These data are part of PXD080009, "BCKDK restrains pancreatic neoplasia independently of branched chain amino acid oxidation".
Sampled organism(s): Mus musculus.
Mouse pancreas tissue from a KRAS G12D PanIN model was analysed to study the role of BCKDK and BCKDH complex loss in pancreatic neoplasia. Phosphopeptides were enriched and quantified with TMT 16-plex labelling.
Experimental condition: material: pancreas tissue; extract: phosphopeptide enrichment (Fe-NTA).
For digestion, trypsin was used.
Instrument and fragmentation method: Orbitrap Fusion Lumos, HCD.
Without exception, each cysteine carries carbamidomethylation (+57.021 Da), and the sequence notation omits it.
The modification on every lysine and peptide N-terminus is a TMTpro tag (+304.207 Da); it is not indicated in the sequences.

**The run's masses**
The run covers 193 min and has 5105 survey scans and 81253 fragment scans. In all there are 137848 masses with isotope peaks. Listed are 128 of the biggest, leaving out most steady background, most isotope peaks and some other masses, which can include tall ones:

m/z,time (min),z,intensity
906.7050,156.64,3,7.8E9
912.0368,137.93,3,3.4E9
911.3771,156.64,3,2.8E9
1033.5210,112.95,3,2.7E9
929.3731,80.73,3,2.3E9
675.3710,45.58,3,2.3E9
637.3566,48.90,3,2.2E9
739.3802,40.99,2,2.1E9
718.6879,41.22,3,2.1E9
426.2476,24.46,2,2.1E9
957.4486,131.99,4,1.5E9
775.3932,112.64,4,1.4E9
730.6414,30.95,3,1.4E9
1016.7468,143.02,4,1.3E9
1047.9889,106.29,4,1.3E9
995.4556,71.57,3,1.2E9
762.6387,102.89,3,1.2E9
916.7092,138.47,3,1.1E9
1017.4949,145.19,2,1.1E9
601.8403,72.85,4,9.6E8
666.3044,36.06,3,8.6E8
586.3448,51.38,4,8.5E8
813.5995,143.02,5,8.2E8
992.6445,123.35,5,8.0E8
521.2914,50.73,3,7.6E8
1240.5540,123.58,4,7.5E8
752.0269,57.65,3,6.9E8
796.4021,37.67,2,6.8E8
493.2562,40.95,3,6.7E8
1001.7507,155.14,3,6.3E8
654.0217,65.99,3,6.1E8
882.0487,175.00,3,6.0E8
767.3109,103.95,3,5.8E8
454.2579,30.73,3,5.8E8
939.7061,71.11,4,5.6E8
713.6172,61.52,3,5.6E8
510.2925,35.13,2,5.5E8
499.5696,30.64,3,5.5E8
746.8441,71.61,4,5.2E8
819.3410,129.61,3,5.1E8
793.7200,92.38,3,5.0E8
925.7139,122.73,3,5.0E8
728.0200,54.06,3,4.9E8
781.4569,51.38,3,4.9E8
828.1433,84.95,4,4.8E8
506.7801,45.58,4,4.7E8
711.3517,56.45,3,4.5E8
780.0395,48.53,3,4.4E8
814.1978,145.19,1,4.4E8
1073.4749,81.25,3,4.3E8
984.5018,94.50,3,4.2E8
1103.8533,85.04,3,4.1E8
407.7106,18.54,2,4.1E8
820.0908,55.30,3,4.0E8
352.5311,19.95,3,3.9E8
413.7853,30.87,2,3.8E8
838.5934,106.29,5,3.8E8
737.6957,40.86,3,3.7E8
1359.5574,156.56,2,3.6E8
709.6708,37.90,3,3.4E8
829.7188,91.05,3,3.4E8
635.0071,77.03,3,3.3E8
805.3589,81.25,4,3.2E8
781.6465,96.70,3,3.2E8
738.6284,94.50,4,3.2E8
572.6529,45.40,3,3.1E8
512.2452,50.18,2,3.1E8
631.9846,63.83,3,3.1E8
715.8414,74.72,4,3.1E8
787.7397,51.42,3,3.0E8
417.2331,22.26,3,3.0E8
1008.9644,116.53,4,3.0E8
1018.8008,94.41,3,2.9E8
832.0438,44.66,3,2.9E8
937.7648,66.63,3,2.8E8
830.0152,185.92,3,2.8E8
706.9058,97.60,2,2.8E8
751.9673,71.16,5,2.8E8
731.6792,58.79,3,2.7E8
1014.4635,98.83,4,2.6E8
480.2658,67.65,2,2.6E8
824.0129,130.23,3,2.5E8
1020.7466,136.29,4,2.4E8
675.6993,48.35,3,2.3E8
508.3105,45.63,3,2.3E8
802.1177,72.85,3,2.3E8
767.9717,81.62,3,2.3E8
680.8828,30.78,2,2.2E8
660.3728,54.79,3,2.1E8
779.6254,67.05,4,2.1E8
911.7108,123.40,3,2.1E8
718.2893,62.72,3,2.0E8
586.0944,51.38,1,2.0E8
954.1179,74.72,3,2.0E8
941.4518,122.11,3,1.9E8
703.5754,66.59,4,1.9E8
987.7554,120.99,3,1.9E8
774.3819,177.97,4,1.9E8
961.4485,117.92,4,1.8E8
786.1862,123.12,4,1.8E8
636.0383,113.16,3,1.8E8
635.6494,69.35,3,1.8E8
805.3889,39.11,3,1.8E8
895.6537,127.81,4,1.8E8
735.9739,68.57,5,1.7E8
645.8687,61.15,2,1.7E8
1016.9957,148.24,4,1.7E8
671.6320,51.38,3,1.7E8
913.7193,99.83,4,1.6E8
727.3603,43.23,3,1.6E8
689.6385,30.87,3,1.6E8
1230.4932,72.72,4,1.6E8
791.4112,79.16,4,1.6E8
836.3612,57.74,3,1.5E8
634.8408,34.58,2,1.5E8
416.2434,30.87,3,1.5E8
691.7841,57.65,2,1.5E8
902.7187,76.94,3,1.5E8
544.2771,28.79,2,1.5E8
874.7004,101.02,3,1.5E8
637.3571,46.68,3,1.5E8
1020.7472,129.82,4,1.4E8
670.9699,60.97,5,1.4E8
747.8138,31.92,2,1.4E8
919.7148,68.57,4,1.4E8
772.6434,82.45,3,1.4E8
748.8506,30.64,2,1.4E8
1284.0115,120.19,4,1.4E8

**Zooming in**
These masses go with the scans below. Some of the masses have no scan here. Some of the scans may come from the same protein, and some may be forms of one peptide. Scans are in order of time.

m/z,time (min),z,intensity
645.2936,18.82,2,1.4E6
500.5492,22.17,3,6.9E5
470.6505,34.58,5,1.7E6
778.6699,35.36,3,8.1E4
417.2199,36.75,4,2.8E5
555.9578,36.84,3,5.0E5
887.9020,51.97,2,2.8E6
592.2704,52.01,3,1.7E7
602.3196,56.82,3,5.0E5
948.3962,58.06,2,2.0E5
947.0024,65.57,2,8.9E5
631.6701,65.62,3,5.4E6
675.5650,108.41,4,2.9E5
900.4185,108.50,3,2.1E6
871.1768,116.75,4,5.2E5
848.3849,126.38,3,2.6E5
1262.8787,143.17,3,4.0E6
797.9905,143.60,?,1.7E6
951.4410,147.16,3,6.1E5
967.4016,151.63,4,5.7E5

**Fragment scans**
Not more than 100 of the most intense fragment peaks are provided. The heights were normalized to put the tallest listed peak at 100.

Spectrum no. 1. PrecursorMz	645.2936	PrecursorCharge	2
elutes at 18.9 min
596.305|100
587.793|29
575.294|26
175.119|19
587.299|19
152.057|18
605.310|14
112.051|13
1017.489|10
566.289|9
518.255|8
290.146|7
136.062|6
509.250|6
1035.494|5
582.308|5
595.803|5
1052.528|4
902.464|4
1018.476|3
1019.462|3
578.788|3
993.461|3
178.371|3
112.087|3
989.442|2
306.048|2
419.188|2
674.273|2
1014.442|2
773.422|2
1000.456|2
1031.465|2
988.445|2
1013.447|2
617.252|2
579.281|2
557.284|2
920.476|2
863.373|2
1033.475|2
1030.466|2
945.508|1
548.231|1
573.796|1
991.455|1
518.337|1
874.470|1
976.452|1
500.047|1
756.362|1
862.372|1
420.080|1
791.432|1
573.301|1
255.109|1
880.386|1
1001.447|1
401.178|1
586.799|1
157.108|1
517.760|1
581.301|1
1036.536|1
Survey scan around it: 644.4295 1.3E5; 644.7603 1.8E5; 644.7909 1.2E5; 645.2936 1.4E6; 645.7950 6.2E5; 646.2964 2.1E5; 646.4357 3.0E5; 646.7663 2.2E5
Ranking: {"GRGS[Phospho]EEDR": "99%"}
Identified fragments:
ion	m/z
immonium R-NH3	112.087
y1-H2O	157.108
y1	175.119
y2	290.146
y3-H2O	401.178
y3	419.188
b7-H3PO4^2	509.250
b2	518.337
y4	548.231
precursor-H3PO4^2	596.305
y5-H3PO4	617.252
y6-H3PO4	674.273
b5-H3PO4	773.422
b6-H3PO4	902.464
b7-H3PO4	1017.489

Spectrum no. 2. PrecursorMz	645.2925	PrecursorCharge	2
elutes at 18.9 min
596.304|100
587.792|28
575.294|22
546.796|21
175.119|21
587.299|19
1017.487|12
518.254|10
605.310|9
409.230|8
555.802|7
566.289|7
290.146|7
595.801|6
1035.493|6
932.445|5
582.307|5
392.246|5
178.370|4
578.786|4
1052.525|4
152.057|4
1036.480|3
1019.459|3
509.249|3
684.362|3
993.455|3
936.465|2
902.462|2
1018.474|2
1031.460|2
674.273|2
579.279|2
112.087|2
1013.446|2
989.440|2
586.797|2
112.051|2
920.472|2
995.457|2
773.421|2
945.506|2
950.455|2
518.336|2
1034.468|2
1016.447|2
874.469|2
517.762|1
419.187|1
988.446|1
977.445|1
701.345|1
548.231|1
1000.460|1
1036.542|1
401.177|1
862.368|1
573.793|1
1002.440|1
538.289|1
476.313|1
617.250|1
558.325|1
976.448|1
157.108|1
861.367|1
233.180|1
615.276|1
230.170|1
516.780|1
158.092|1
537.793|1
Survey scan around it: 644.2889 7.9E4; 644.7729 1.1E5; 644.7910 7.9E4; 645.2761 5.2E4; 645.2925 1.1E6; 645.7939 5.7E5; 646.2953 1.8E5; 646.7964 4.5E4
Same precursor as scan 1 and at about the same time. The peaks in common include scan 1's b2, y1, y2, y3 and y4.
Ranking: {"GRGS[Phospho]EEDR": "99%"}
Identified fragments:
ion	m/z
immonium R-NH3	112.087
y1-H2O	157.108
y1-NH3	158.092
y1	175.119
y2	290.146
y3-H2O	401.177
y3	419.187
b7-H3PO4^2	509.249
b2	518.336
y4	548.231
precursor-H3PO4^2	596.304
y5-H3PO4	617.250
y6-H3PO4	674.273
b5-H3PO4	773.421
b6-H3PO4	902.462
b7-H3PO4	1017.487

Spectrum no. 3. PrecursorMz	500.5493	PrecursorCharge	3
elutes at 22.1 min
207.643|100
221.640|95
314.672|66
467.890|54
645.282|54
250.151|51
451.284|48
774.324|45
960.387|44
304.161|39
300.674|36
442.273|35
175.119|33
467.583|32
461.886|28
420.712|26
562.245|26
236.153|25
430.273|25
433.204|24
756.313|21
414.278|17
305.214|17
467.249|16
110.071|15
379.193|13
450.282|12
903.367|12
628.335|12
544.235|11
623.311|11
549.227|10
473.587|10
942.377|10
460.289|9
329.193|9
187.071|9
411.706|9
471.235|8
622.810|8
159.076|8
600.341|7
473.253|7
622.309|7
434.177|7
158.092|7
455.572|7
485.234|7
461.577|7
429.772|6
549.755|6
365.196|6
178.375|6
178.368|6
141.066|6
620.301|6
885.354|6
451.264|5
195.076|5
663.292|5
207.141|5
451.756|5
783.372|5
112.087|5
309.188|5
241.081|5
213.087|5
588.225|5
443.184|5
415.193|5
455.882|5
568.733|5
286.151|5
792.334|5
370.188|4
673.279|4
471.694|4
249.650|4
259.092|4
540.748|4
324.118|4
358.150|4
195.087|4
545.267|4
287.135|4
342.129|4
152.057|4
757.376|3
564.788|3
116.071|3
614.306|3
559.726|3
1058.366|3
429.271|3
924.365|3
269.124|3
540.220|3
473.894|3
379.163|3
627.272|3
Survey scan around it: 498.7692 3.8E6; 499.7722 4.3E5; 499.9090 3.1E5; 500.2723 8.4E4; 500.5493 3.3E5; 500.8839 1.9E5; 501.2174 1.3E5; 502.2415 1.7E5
Ranking: {"HGEET[Phospho]EEER": "99%"}
Identified fragments:
ion	m/z
immonium H	110.071
immonium R-NH3	112.087
y1-NH3	158.092
internal GE-CO	159.076
y1	175.119
internal GE	187.071
b1^2	221.640
internal EE-H2O	241.081
b2^2	250.151
internal EE	259.092
y2-H2O	286.151
y2-NH3	287.135
y2	304.161
tag ion	305.214
b3^2	314.672
b4-H2O^2	370.188
b4^2	379.193
a1	414.278
y3-H2O	415.193
b5-H3PO4^2	420.712
y3	433.204
b1	442.273
precursor-H3PO4^3	467.890
b6-H3PO4^2	485.234
y4-H2O	544.235
b7-H3PO4^2	549.755
y4	562.245
a3	600.341
b3	628.335
y5-H3PO4	645.282
b4	757.376
y6-H3PO4	774.324
y7-H3PO4	903.367
y8-H3PO4	960.387
y8	1058.366

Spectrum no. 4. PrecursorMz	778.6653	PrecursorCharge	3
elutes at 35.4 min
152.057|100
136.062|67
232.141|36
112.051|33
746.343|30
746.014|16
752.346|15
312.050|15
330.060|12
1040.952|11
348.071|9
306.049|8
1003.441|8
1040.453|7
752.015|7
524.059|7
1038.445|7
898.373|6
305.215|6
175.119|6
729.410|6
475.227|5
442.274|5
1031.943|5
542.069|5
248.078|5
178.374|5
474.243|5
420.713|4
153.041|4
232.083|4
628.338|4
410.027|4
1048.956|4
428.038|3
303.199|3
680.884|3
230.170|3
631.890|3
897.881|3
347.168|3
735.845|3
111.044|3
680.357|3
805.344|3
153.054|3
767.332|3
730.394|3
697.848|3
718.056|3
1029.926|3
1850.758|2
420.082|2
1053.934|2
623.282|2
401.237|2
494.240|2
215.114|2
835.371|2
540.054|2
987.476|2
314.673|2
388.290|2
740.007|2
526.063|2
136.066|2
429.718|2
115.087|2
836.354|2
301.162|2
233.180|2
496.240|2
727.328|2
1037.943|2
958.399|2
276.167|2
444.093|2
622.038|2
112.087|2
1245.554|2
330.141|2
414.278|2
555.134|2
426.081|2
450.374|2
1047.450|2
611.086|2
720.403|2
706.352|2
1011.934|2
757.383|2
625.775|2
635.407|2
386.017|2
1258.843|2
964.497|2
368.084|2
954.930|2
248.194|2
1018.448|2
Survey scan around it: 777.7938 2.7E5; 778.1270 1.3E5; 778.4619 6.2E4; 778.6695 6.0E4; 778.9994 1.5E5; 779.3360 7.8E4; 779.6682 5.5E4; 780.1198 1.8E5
Against scan 3, this peptide measures about 834.35 Da heavier. The peaks in common include that scan's b1, b3, b3^2, b4 and y1.
Ranking: {"HGEETEEERS[Phospho]YEGANGR": "90%"}
Identified fragments:
ion	m/z
immonium R-NH3	112.087
y1	175.119
y2-NH3	215.114
y2	232.141
tag ion	305.215
b3^2	314.673
a1	414.278
b5-H2O^2	420.713
b5^2	429.718
b1	442.274
y5	474.243
b6^2	494.240
y9-H3PO4^2	496.240
b8^2	623.282
b3	628.338
b10-H3PO4^2	735.845
precursor-H3PO4^3	746.014
precursor-H3PO4^3+i	746.343
b4	757.383
y8-H3PO4	835.371
y16-H3PO4^2	897.881
b6	987.476
b8	1245.554

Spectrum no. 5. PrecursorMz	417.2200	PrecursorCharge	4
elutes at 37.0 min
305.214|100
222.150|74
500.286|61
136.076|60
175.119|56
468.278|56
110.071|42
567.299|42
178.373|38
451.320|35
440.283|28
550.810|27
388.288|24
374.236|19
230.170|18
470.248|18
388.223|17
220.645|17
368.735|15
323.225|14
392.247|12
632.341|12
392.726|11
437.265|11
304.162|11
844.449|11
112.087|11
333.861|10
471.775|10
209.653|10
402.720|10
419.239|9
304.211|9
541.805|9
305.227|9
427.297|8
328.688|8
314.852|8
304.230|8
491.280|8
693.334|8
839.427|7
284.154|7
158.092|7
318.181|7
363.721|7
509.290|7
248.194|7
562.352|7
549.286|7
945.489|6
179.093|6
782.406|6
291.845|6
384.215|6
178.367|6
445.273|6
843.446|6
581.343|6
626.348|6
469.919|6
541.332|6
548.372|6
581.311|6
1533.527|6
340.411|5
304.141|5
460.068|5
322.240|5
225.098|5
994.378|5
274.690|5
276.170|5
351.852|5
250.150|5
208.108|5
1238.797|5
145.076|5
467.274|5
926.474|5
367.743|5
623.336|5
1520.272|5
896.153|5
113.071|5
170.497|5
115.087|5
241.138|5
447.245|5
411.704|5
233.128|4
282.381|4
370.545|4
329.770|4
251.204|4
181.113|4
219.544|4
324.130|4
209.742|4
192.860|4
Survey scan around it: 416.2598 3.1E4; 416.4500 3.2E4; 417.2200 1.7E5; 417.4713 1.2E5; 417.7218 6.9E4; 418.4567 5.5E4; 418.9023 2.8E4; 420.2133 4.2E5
Ranking: {"YTGS[Phospho]HKER": "85%"}
Identified fragments:
ion	m/z
immonium H	110.071
immonium R-NH3	112.087
immonium Y	136.076
y1-NH3	158.092
y1	175.119
y4^3	291.845
y2	304.162
tag ion	305.214
y3^2	368.735
precursor-H3PO4^4	392.726
y4^2	437.265
a1	440.283
b1	468.278
y5-H3PO4^2	471.775
y6-H3PO4^2	500.286
a2	541.332
y7-H3PO4^2	550.810
b3	626.348

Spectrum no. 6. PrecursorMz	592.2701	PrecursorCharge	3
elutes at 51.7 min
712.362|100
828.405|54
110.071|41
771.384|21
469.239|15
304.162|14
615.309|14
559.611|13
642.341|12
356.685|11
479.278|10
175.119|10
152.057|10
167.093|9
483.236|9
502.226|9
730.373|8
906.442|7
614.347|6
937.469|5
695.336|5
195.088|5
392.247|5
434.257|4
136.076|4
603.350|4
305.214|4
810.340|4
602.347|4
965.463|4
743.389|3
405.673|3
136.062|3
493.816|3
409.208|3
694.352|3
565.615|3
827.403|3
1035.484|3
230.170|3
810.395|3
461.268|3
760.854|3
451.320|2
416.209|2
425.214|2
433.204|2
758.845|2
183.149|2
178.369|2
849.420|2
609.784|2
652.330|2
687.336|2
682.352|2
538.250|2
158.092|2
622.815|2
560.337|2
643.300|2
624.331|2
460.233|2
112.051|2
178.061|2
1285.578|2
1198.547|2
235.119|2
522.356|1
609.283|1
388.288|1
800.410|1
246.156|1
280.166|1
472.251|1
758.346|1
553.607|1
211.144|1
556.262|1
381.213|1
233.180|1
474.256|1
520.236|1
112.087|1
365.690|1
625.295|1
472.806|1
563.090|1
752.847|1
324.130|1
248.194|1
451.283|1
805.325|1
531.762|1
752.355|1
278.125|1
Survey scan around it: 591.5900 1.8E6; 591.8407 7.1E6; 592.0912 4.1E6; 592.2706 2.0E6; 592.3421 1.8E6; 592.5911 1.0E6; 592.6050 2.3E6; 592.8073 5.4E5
Ranking: {"SSYEGHPLS[Phospho]EER": "99%"}
Identified fragments:
ion	m/z
immonium H	110.071
immonium R-NH3	112.087
immonium Y	136.076
y1-NH3	158.092
internal GH-CO	167.093
y1	175.119
internal PL-CO	183.149
internal GH	195.088
internal PL	211.144
internal HP	235.119
y2	304.162
tag ion	305.214
internal EGH	324.130
y6-H3PO4^2	356.685
b1	392.247
y6^2	405.673
y7-H3PO4^2	425.214
y3	433.204
a2	451.283
b2-H2O	461.268
b2	479.278
b6^2	483.236
y4-H3PO4	502.226
b7^2	531.762
precursor-H3PO4^3	559.611
a3	614.347
y5-H3PO4	615.309
b9-H3PO4^2	622.815
b3-H2O	624.331
b3	642.341
y11-H3PO4^2	643.300
b10-H3PO4^2	687.336
y6-H3PO4	712.362
a4	743.389
b4	771.384
a5	800.410
y6	810.340
b5-H2O	810.395
b5	828.405
y7-H3PO4	849.420
y8-H3PO4	906.442
a6	937.469
b6	965.463
y9-H3PO4	1035.484
y10-H3PO4	1198.547
y11-H3PO4	1285.578

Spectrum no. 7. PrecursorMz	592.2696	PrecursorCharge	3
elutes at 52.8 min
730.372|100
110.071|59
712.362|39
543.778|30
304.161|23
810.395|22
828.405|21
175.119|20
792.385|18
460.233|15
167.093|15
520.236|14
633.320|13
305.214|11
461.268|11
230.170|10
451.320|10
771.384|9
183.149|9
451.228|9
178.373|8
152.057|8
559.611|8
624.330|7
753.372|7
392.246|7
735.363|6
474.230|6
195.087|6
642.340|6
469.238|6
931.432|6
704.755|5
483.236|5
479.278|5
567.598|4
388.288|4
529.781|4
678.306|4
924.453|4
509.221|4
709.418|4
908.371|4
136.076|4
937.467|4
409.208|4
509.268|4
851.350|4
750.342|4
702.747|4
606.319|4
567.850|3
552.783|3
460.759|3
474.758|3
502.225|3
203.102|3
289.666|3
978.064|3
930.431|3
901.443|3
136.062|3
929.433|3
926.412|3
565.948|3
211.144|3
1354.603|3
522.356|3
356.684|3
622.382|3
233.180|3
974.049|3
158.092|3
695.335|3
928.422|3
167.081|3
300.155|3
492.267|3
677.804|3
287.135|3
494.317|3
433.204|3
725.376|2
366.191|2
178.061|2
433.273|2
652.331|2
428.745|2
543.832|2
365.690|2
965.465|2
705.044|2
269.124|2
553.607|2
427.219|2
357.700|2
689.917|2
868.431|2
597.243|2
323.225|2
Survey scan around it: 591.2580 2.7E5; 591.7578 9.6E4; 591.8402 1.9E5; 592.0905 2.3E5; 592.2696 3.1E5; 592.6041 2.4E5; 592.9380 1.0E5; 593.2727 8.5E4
Same precursor as scan 6. A modification may sit on another residue here, which would move the fragments between the two sites. Recurring here: scan 6's b1, y1, y2 and y3.
Ranking: {"SS[Phospho]YEGHPLSEER": "95%"}
Identified fragments:
ion	m/z
immonium H	110.071
immonium Y	136.076
y1-NH3	158.092
internal GH-CO	167.093
y1	175.119
internal PL-CO	183.149
internal GH	195.087
internal PL	211.144
y2-NH3	287.135
y2	304.161
tag ion	305.214
y6-H2O^2	356.684
y6^2	365.690
b1	392.246
internal PLSE	427.219
y3	433.204
b2-H3PO4	461.268
b6-H3PO4^2	474.230
y4-H2O	502.225
y4	520.236
precursor-H3PO4^3	559.611
b3-H3PO4	624.330
y5	633.320
y6-H2O	712.362
y6	730.372
b4-H3PO4	753.372
b5-H3PO4	810.395
b4	851.350
b5	908.371
y8	924.453

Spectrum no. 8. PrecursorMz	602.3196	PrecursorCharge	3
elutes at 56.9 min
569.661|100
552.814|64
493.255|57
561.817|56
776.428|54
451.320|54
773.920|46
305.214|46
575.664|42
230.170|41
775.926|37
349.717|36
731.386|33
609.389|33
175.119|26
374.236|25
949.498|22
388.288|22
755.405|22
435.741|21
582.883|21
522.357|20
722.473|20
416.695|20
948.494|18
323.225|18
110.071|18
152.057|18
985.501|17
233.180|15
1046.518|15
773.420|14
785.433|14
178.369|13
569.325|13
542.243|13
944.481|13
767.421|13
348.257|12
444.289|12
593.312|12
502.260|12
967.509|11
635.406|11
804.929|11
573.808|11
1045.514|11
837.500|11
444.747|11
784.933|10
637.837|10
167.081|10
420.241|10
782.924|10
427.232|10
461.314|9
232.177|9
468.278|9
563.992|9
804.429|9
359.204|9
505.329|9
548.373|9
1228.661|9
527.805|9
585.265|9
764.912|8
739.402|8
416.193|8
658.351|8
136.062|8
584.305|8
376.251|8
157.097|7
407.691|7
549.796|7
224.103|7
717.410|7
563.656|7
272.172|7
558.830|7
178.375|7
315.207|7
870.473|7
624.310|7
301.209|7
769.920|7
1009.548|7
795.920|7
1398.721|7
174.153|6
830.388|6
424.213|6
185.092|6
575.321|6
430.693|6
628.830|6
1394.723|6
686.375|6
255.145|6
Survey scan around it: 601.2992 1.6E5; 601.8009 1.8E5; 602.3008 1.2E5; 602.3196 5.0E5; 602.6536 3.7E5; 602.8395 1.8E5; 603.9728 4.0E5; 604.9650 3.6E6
Ranking: {"RPAS[Phospho]GDDLSAK": "99%"}
Identified fragments:
ion	m/z
tag ion	305.214
b3^2	315.207
b4-H3PO4^2	349.717
b6-H3PO4^2	435.741
y1	451.320
b1	461.314
b7-H3PO4^2	493.255
y2-NH3	505.329
y2	522.357
b7^2	542.243
b8-H3PO4^2	549.796
precursor-H3PO4^3	569.661
b9-H3PO4^2	593.312
y3	609.389
b10-H3PO4^2	628.830
y4	722.473
y5	837.500
b6-H3PO4	870.473
b7-H3PO4	985.501
y7	1009.548

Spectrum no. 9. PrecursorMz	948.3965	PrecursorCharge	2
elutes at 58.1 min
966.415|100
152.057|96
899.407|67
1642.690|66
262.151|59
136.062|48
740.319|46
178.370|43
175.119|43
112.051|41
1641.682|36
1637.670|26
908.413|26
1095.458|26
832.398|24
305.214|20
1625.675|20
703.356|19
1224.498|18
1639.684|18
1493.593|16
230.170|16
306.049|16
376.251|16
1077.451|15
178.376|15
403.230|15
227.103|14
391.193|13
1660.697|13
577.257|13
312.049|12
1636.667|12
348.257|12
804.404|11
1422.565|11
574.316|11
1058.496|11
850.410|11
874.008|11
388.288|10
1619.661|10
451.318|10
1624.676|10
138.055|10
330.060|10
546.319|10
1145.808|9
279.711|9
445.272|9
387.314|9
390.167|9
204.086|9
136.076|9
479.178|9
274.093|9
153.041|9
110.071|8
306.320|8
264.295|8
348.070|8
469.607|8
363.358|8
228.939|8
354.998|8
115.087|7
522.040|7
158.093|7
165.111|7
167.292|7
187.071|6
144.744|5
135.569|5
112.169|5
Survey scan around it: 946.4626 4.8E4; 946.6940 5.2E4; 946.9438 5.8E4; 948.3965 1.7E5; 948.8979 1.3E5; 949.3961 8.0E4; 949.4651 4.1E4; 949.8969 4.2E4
Ranking: {"AS[Phospho]EEEPEYGEESR": "99%"}
Identified fragments:
ion	m/z
immonium Y	136.076
y1-NH3	158.093
y1	175.119
y2	262.151
tag ion	305.214
a1	348.257
b1	376.251
internal PEY	390.167
y3	391.193
b2-H3PO4	445.272
internal EYGE	479.178
b3-H3PO4	574.316
y5	577.257
b4-H3PO4	703.356
y6	740.319
b5-H3PO4	832.398
precursor-H3PO4^2	899.407
y8	966.415
b7-H3PO4	1058.496
y9-H2O	1077.451
y9	1095.458
y10	1224.498
y12-H3PO4	1422.565

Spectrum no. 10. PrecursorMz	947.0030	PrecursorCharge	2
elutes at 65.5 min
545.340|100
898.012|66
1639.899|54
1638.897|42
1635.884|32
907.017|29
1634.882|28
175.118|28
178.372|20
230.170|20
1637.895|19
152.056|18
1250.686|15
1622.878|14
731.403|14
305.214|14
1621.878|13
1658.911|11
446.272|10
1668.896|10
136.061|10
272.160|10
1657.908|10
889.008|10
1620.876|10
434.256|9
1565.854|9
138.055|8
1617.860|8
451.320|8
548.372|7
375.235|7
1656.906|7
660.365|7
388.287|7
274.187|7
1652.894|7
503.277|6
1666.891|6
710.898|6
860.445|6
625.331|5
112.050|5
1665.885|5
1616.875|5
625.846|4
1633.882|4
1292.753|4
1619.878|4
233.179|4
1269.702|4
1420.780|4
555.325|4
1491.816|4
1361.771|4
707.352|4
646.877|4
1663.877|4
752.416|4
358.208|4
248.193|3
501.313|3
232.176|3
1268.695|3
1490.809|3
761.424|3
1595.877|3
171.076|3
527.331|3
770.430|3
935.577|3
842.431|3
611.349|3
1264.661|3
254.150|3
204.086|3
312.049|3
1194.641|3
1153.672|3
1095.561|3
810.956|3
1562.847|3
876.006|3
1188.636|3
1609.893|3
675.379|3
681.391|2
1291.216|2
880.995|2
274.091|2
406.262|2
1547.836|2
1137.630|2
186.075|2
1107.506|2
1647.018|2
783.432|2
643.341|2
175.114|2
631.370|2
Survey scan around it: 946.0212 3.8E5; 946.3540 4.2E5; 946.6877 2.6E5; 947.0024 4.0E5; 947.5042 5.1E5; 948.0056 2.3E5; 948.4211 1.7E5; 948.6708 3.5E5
Ranking: {"ES[Phospho]KEADVATVR": "99%"}
Identified fragments:
ion	m/z
y1	175.118
internal VAT-H2O	254.150
internal VAT	272.160
y2	274.187
tag ion	305.214
y3-NH3	358.208
y3	375.235
a1	406.262
b1	434.256
y4	446.272
b2-H3PO4	503.277
y5-H2O	527.331
y5	545.340
b6-H3PO4^2	625.846
y6-NH3	643.341
y9^2	646.877
y6	660.365
b7-H3PO4^2	675.379
y10-H3PO4^2	681.391
b8-H3PO4^2	710.898
y7	731.403
b9-H3PO4^2	761.424
b10-H3PO4^2	810.956
y8-H2O	842.431
y8	860.445
precursor-H3PO4^2	898.012
b3-H3PO4	935.577
b6-H3PO4	1250.686
y9	1292.753
y10-H3PO4	1361.771
b8-H3PO4	1420.780

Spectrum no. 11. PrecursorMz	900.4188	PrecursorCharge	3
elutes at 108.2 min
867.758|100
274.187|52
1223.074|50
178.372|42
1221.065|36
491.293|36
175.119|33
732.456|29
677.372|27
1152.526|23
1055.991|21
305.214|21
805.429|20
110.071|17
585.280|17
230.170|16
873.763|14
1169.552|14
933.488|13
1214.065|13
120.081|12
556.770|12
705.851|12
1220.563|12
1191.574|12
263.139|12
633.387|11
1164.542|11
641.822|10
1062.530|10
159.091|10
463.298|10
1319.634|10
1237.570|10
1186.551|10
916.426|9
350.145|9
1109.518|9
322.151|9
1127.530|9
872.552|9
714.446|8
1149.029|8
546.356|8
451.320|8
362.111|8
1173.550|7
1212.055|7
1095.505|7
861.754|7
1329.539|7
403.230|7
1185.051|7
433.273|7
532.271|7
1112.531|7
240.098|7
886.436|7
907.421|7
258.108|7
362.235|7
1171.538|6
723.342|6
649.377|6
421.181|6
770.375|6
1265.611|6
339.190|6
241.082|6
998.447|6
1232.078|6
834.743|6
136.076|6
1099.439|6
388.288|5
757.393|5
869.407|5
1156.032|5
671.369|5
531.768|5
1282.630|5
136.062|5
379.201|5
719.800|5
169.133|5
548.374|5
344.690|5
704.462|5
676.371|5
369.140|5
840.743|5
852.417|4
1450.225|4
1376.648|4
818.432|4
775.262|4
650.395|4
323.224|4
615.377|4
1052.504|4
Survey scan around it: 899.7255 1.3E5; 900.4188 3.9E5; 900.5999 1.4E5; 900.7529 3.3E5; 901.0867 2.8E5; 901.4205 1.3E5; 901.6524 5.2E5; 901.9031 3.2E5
Ranking: {"WWQQEEQLGPEES[Phospho]REEVR": "99%"}
Identified fragments:
ion	m/z
immonium W	159.091
y1	175.119
internal QE-H2O	240.098
internal QE	258.108
y2	274.187
tag ion	305.214
y5^2	344.690
y6-H3PO4^2	379.201
y3	403.230
a1	463.298
b1	491.293
y4	532.271
y9-H3PO4^2	556.770
y10-H3PO4^2	585.280
y11-H3PO4^2	641.822
a2	649.377
b2	677.372
y12-H3PO4^2	705.851
y6-H3PO4	757.393
y13-H3PO4^2	770.375
b3	805.429
precursor-H3PO4^3	867.758
y7-H3PO4	886.436
b4	933.488
y17-H3PO4^2	1055.991
b5	1062.530
y9-H3PO4	1112.531
b16-H3PO4^2	1164.542
y10-H3PO4	1169.552
b6	1191.574
y11-H3PO4	1282.630
b7	1319.634

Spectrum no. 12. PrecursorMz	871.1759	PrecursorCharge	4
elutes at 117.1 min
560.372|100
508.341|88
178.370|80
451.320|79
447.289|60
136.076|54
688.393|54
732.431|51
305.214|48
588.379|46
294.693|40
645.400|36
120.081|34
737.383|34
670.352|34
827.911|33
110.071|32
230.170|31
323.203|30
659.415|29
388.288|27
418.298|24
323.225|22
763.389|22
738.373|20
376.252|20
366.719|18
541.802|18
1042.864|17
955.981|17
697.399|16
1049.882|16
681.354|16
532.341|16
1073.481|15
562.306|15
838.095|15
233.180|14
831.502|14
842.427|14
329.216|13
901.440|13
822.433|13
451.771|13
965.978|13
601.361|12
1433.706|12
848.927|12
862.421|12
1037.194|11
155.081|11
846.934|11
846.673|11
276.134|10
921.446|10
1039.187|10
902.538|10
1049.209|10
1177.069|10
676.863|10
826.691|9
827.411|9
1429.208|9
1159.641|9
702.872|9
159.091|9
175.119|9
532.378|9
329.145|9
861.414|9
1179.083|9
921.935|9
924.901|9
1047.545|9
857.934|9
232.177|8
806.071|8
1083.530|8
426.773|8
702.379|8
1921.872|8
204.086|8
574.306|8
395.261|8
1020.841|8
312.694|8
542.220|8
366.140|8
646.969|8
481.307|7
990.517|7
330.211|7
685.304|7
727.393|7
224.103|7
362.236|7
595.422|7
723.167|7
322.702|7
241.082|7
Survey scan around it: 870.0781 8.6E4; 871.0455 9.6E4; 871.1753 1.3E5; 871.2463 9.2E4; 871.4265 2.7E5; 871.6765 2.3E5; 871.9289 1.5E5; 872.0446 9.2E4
Ranking: {"INS[Phospho]SGKES[Phospho]PGSSEFFQEAVSHGK": "70%", "INSS[Phospho]GKES[Phospho]PGSSEFFQEAVSHGK": "25%"}
Identified fragments (top candidate):
ion	m/z
immonium H	110.071
immonium F	120.081
tag ion	305.214
y3^2	323.203
internal QEA	329.145
y4^2	366.719
b1	418.298
y1	451.320
y6^2	451.771
y2	508.341
b2	532.341
b3-H3PO4	601.361
y3	645.400
b4-H3PO4	688.393
b7^2	702.872
y10^2	727.393
y4	732.431
b8-H3PO4^2	737.383
y5	831.502
b11-H3PO4^2	857.934
y6	902.538
y15^2	955.981
b13-H3PO4^2	965.978
y8	1159.641
b16-H3PO4^2	1177.069

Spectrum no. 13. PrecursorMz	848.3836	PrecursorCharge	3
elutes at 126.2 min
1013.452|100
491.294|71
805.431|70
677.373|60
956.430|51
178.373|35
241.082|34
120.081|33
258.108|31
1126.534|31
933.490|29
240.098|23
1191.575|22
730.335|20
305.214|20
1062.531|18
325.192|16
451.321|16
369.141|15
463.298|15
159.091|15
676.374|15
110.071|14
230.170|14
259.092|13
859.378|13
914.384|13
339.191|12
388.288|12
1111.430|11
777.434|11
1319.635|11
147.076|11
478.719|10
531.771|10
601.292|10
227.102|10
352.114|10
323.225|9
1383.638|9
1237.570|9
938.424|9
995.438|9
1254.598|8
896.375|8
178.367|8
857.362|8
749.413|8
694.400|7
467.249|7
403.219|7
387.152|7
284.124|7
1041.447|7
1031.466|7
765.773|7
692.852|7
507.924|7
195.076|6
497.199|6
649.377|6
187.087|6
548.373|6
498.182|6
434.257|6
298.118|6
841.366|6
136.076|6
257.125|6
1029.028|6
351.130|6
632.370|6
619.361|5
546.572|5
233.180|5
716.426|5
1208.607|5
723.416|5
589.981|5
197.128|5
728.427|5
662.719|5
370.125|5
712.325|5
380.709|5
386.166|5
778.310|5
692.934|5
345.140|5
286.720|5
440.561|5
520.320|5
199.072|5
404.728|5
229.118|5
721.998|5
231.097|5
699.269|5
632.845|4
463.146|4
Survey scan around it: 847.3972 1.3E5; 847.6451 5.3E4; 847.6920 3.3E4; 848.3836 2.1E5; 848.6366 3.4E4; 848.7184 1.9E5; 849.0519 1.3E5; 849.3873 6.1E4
Compared with scan 11, the neutral mass is about 156.11 Da lighter. Shared peaks include scan 11's b1, b2, b3, b4, b5, b6 and b7.
Ranking: {"WWQQEEQLGPEES[Phospho]REEV": "99%"}
Identified fragments:
ion	m/z
immonium W	159.091
internal PE	227.102
y2-H2O	229.118
internal EE-CO	231.097
internal QE-H2O	240.098
internal EE-H2O	241.082
internal QQ	257.125
internal QE	258.108
internal EE	259.092
internal GPE	284.124
tag ion	305.214
internal QEE-H2O	369.141
internal QQE	386.166
internal QEE	387.152
a1	463.298
y8-H3PO4^2	478.719
b1	491.294
y5-H3PO4	601.292
a2	649.377
b2	677.373
y5	699.269
y6-H3PO4	730.335
a3	777.434
b3	805.431
y7-H3PO4	859.378
b4	933.490
y8-H3PO4	956.430
y9-H3PO4	1013.452
b5	1062.531
y9	1111.430
y10-H3PO4	1126.534
b6	1191.575
y11-H3PO4	1254.598
b7	1319.635
y12-H3PO4	1383.638

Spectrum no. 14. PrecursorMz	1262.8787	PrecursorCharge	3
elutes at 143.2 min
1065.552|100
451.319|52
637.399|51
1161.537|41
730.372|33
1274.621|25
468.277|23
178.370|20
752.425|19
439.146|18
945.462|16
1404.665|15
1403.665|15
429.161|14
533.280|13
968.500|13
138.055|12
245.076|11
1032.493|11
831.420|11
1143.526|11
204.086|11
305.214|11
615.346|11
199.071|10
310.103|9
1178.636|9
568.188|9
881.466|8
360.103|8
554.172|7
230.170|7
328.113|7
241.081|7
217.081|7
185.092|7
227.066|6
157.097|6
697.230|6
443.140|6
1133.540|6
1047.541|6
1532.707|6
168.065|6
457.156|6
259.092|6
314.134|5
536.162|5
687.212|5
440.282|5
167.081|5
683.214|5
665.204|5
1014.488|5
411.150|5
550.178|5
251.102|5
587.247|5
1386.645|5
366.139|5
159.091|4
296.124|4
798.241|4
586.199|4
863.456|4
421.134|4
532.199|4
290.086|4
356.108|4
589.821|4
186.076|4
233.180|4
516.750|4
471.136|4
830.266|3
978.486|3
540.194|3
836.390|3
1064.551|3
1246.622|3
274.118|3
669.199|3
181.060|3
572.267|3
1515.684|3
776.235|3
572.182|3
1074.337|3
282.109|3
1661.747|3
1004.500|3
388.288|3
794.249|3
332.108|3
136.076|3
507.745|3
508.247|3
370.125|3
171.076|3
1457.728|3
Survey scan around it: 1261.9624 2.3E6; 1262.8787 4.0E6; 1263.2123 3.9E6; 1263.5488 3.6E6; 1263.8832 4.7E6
Ranking: {"YFDTNSEIEEES[Phospho]EEDEDYIPSEDWK": "75%", "YFDTNSEIEEESEEDEDY[Phospho]IPSEDWK": "25%"}
Identified fragments (top candidate):
ion	m/z
immonium Y	136.076
internal PS-CO	157.097
immonium W	159.091
internal PS-H2O	167.081
internal PS	185.092
internal DT-H2O	199.071
internal DT	217.081
internal ED-H2O	227.066
internal EE-H2O	241.081
internal ED	245.076
internal EE	259.092
internal PSE-H2O	296.124
tag ion	305.214
internal PSE	314.134
internal SED	332.108
internal DED	360.103
internal PSED	429.161
a1	440.282
y1	451.319
b1	468.277
y6^2	533.280
y7^2	589.821
b2	615.346
y2	637.399
b3	730.372
y3	752.425
b4	831.420
y4-H2O	863.456
y4	881.466
b5	945.462
y5	968.500
a6	1004.500
b6-H2O	1014.488
b6	1032.493
y6-H2O	1047.541
y6	1065.552
a7	1133.540
b7-H2O	1143.526
b7	1161.537
y7	1178.636
a8	1246.622
b8	1274.621
b9-NH3	1386.645
b9	1403.665
b9+i	1404.665
b10-NH3	1515.684
b10	1532.707
b11	1661.747

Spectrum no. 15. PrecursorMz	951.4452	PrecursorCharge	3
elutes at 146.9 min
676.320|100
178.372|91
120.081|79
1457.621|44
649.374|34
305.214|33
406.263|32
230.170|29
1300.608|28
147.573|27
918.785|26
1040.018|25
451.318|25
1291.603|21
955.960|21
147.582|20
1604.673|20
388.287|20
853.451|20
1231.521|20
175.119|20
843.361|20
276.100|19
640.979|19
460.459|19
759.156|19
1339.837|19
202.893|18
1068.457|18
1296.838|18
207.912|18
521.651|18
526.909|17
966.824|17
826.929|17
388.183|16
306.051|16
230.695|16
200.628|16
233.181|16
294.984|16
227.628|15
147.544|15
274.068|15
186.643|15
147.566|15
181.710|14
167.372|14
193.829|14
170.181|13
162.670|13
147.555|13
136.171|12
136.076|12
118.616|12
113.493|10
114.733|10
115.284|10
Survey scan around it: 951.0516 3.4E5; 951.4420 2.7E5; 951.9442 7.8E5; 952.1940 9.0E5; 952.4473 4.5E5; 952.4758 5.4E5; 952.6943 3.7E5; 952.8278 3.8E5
Ranking: {"TEKNS[Phospho]FPEYNYDWWER": "85%"}
Identified fragments:
ion	m/z
immonium F	120.081
immonium Y	136.076
y1	175.119
tag ion	305.214
b1	406.263
b6-H3PO4^2	649.374
y4	676.320
precursor-H3PO4^3	918.785
b12-H3PO4^2	1040.018
y7	1068.457
y8	1231.521
y10	1457.621
y11	1604.673

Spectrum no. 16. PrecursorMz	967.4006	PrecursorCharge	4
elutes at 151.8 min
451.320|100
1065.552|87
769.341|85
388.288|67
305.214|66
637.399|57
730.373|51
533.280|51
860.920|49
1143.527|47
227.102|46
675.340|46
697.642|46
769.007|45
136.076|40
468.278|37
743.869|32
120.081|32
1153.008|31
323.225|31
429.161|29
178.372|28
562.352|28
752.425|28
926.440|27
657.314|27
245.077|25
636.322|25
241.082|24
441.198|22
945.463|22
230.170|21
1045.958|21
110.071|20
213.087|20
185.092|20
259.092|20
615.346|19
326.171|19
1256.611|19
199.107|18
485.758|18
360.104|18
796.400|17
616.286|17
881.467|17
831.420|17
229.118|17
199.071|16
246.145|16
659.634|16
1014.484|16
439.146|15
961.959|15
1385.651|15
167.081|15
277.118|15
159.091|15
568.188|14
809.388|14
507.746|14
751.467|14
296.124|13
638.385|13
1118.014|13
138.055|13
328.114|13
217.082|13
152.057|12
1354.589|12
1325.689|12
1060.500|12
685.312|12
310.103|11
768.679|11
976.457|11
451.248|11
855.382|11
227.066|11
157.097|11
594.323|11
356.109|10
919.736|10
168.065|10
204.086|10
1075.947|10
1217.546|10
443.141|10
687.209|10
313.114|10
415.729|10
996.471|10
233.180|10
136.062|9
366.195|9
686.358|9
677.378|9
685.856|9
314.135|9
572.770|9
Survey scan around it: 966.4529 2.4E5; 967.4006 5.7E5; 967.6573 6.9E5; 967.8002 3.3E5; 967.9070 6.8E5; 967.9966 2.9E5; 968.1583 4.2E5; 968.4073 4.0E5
Ranking: {"YFDTNS[Phospho]EIEEES[Phospho]EEDEDYIPSEDWK": "80%", "YFDTNS[Phospho]EIEEESEEDEDY[Phospho]IPSEDWK": "20%"}
Identified fragments (top candidate):
ion	m/z
immonium F	120.081
immonium Y	136.076
immonium W	159.091
internal PSE-H2O	296.124
tag ion	305.214
internal PSE	314.135
internal DED	360.104
internal PSED	429.161
y1	451.320
b1	468.278
y6^2	533.280
b2	615.346
y2	637.399
b3	730.373
y3	752.425
b4	831.420
y4	881.467
b5	945.463
b6-H3PO4	1014.484
y6	1065.552
b7-H3PO4	1143.527
b8-H3PO4	1256.611
b8	1354.589
b9-H3PO4	1385.651

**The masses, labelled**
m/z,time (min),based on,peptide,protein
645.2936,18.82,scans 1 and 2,GRGS[Phospho]EEDR,Chgb
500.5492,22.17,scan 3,HGEET[Phospho]EEER,Chgb
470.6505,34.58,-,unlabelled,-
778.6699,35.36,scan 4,HGEETEEERS[Phospho]YEGANGR,Chgb
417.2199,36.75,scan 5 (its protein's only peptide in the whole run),YTGS[Phospho]HKER,Tppp3 (rests on one peptide)
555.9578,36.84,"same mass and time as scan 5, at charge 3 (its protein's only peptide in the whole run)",YTGS[Phospho]HKER,Tppp3 (rests on one peptide)
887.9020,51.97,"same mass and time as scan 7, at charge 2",SS[Phospho]YEGHPLSEER,Chgb
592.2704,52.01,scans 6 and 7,SSYEGHPLS[Phospho]EER,Chgb
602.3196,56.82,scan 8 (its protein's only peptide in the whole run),RPAS[Phospho]GDDLSAK,Dcun1d4 (rests on one peptide)
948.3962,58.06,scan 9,AS[Phospho]EEEPEYGEESR,Chgb
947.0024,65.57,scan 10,ES[Phospho]KEADVATVR,Chgb
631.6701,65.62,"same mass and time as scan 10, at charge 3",ES[Phospho]KEADVATVR,Chgb
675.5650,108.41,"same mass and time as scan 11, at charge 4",WWQQEEQLGPEES[Phospho]REEVR,Chgb
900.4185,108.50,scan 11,WWQQEEQLGPEES[Phospho]REEVR,Chgb
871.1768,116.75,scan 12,INS[Phospho]SGKES[Phospho]PGSSEFFQEAVSHGK (site uncertain),Mier1
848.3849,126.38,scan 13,WWQQEEQLGPEES[Phospho]REEV,Chgb
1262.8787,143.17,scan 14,YFDTNSEIEEES[Phospho]EEDEDYIPSEDWK (site uncertain),Mier1
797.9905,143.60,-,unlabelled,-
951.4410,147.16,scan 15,TEKNS[Phospho]FPEYNYDWWER,Chgb
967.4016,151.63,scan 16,YFDTNS[Phospho]EIEEES[Phospho]EEDEDYIPSEDWK (site uncertain),Mier1

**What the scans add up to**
- Scans 1, 2, 3, 4, 6, 7, 9, 10, 11, 13 and 15: 9 peptides of Secretogranin-1 (Chgb, P16014). These scans cover residues 300-311, 317-327, 341-353, 362-369, 399-415, 481-498 and 558-573 of its 677 residues.
- Scans 12, 14 and 16: 2 peptides of Mesoderm induction early response protein 1 (Mier1, Q5UAK0). These scans cover residues 154-178 and 480-502 of its 511 residues.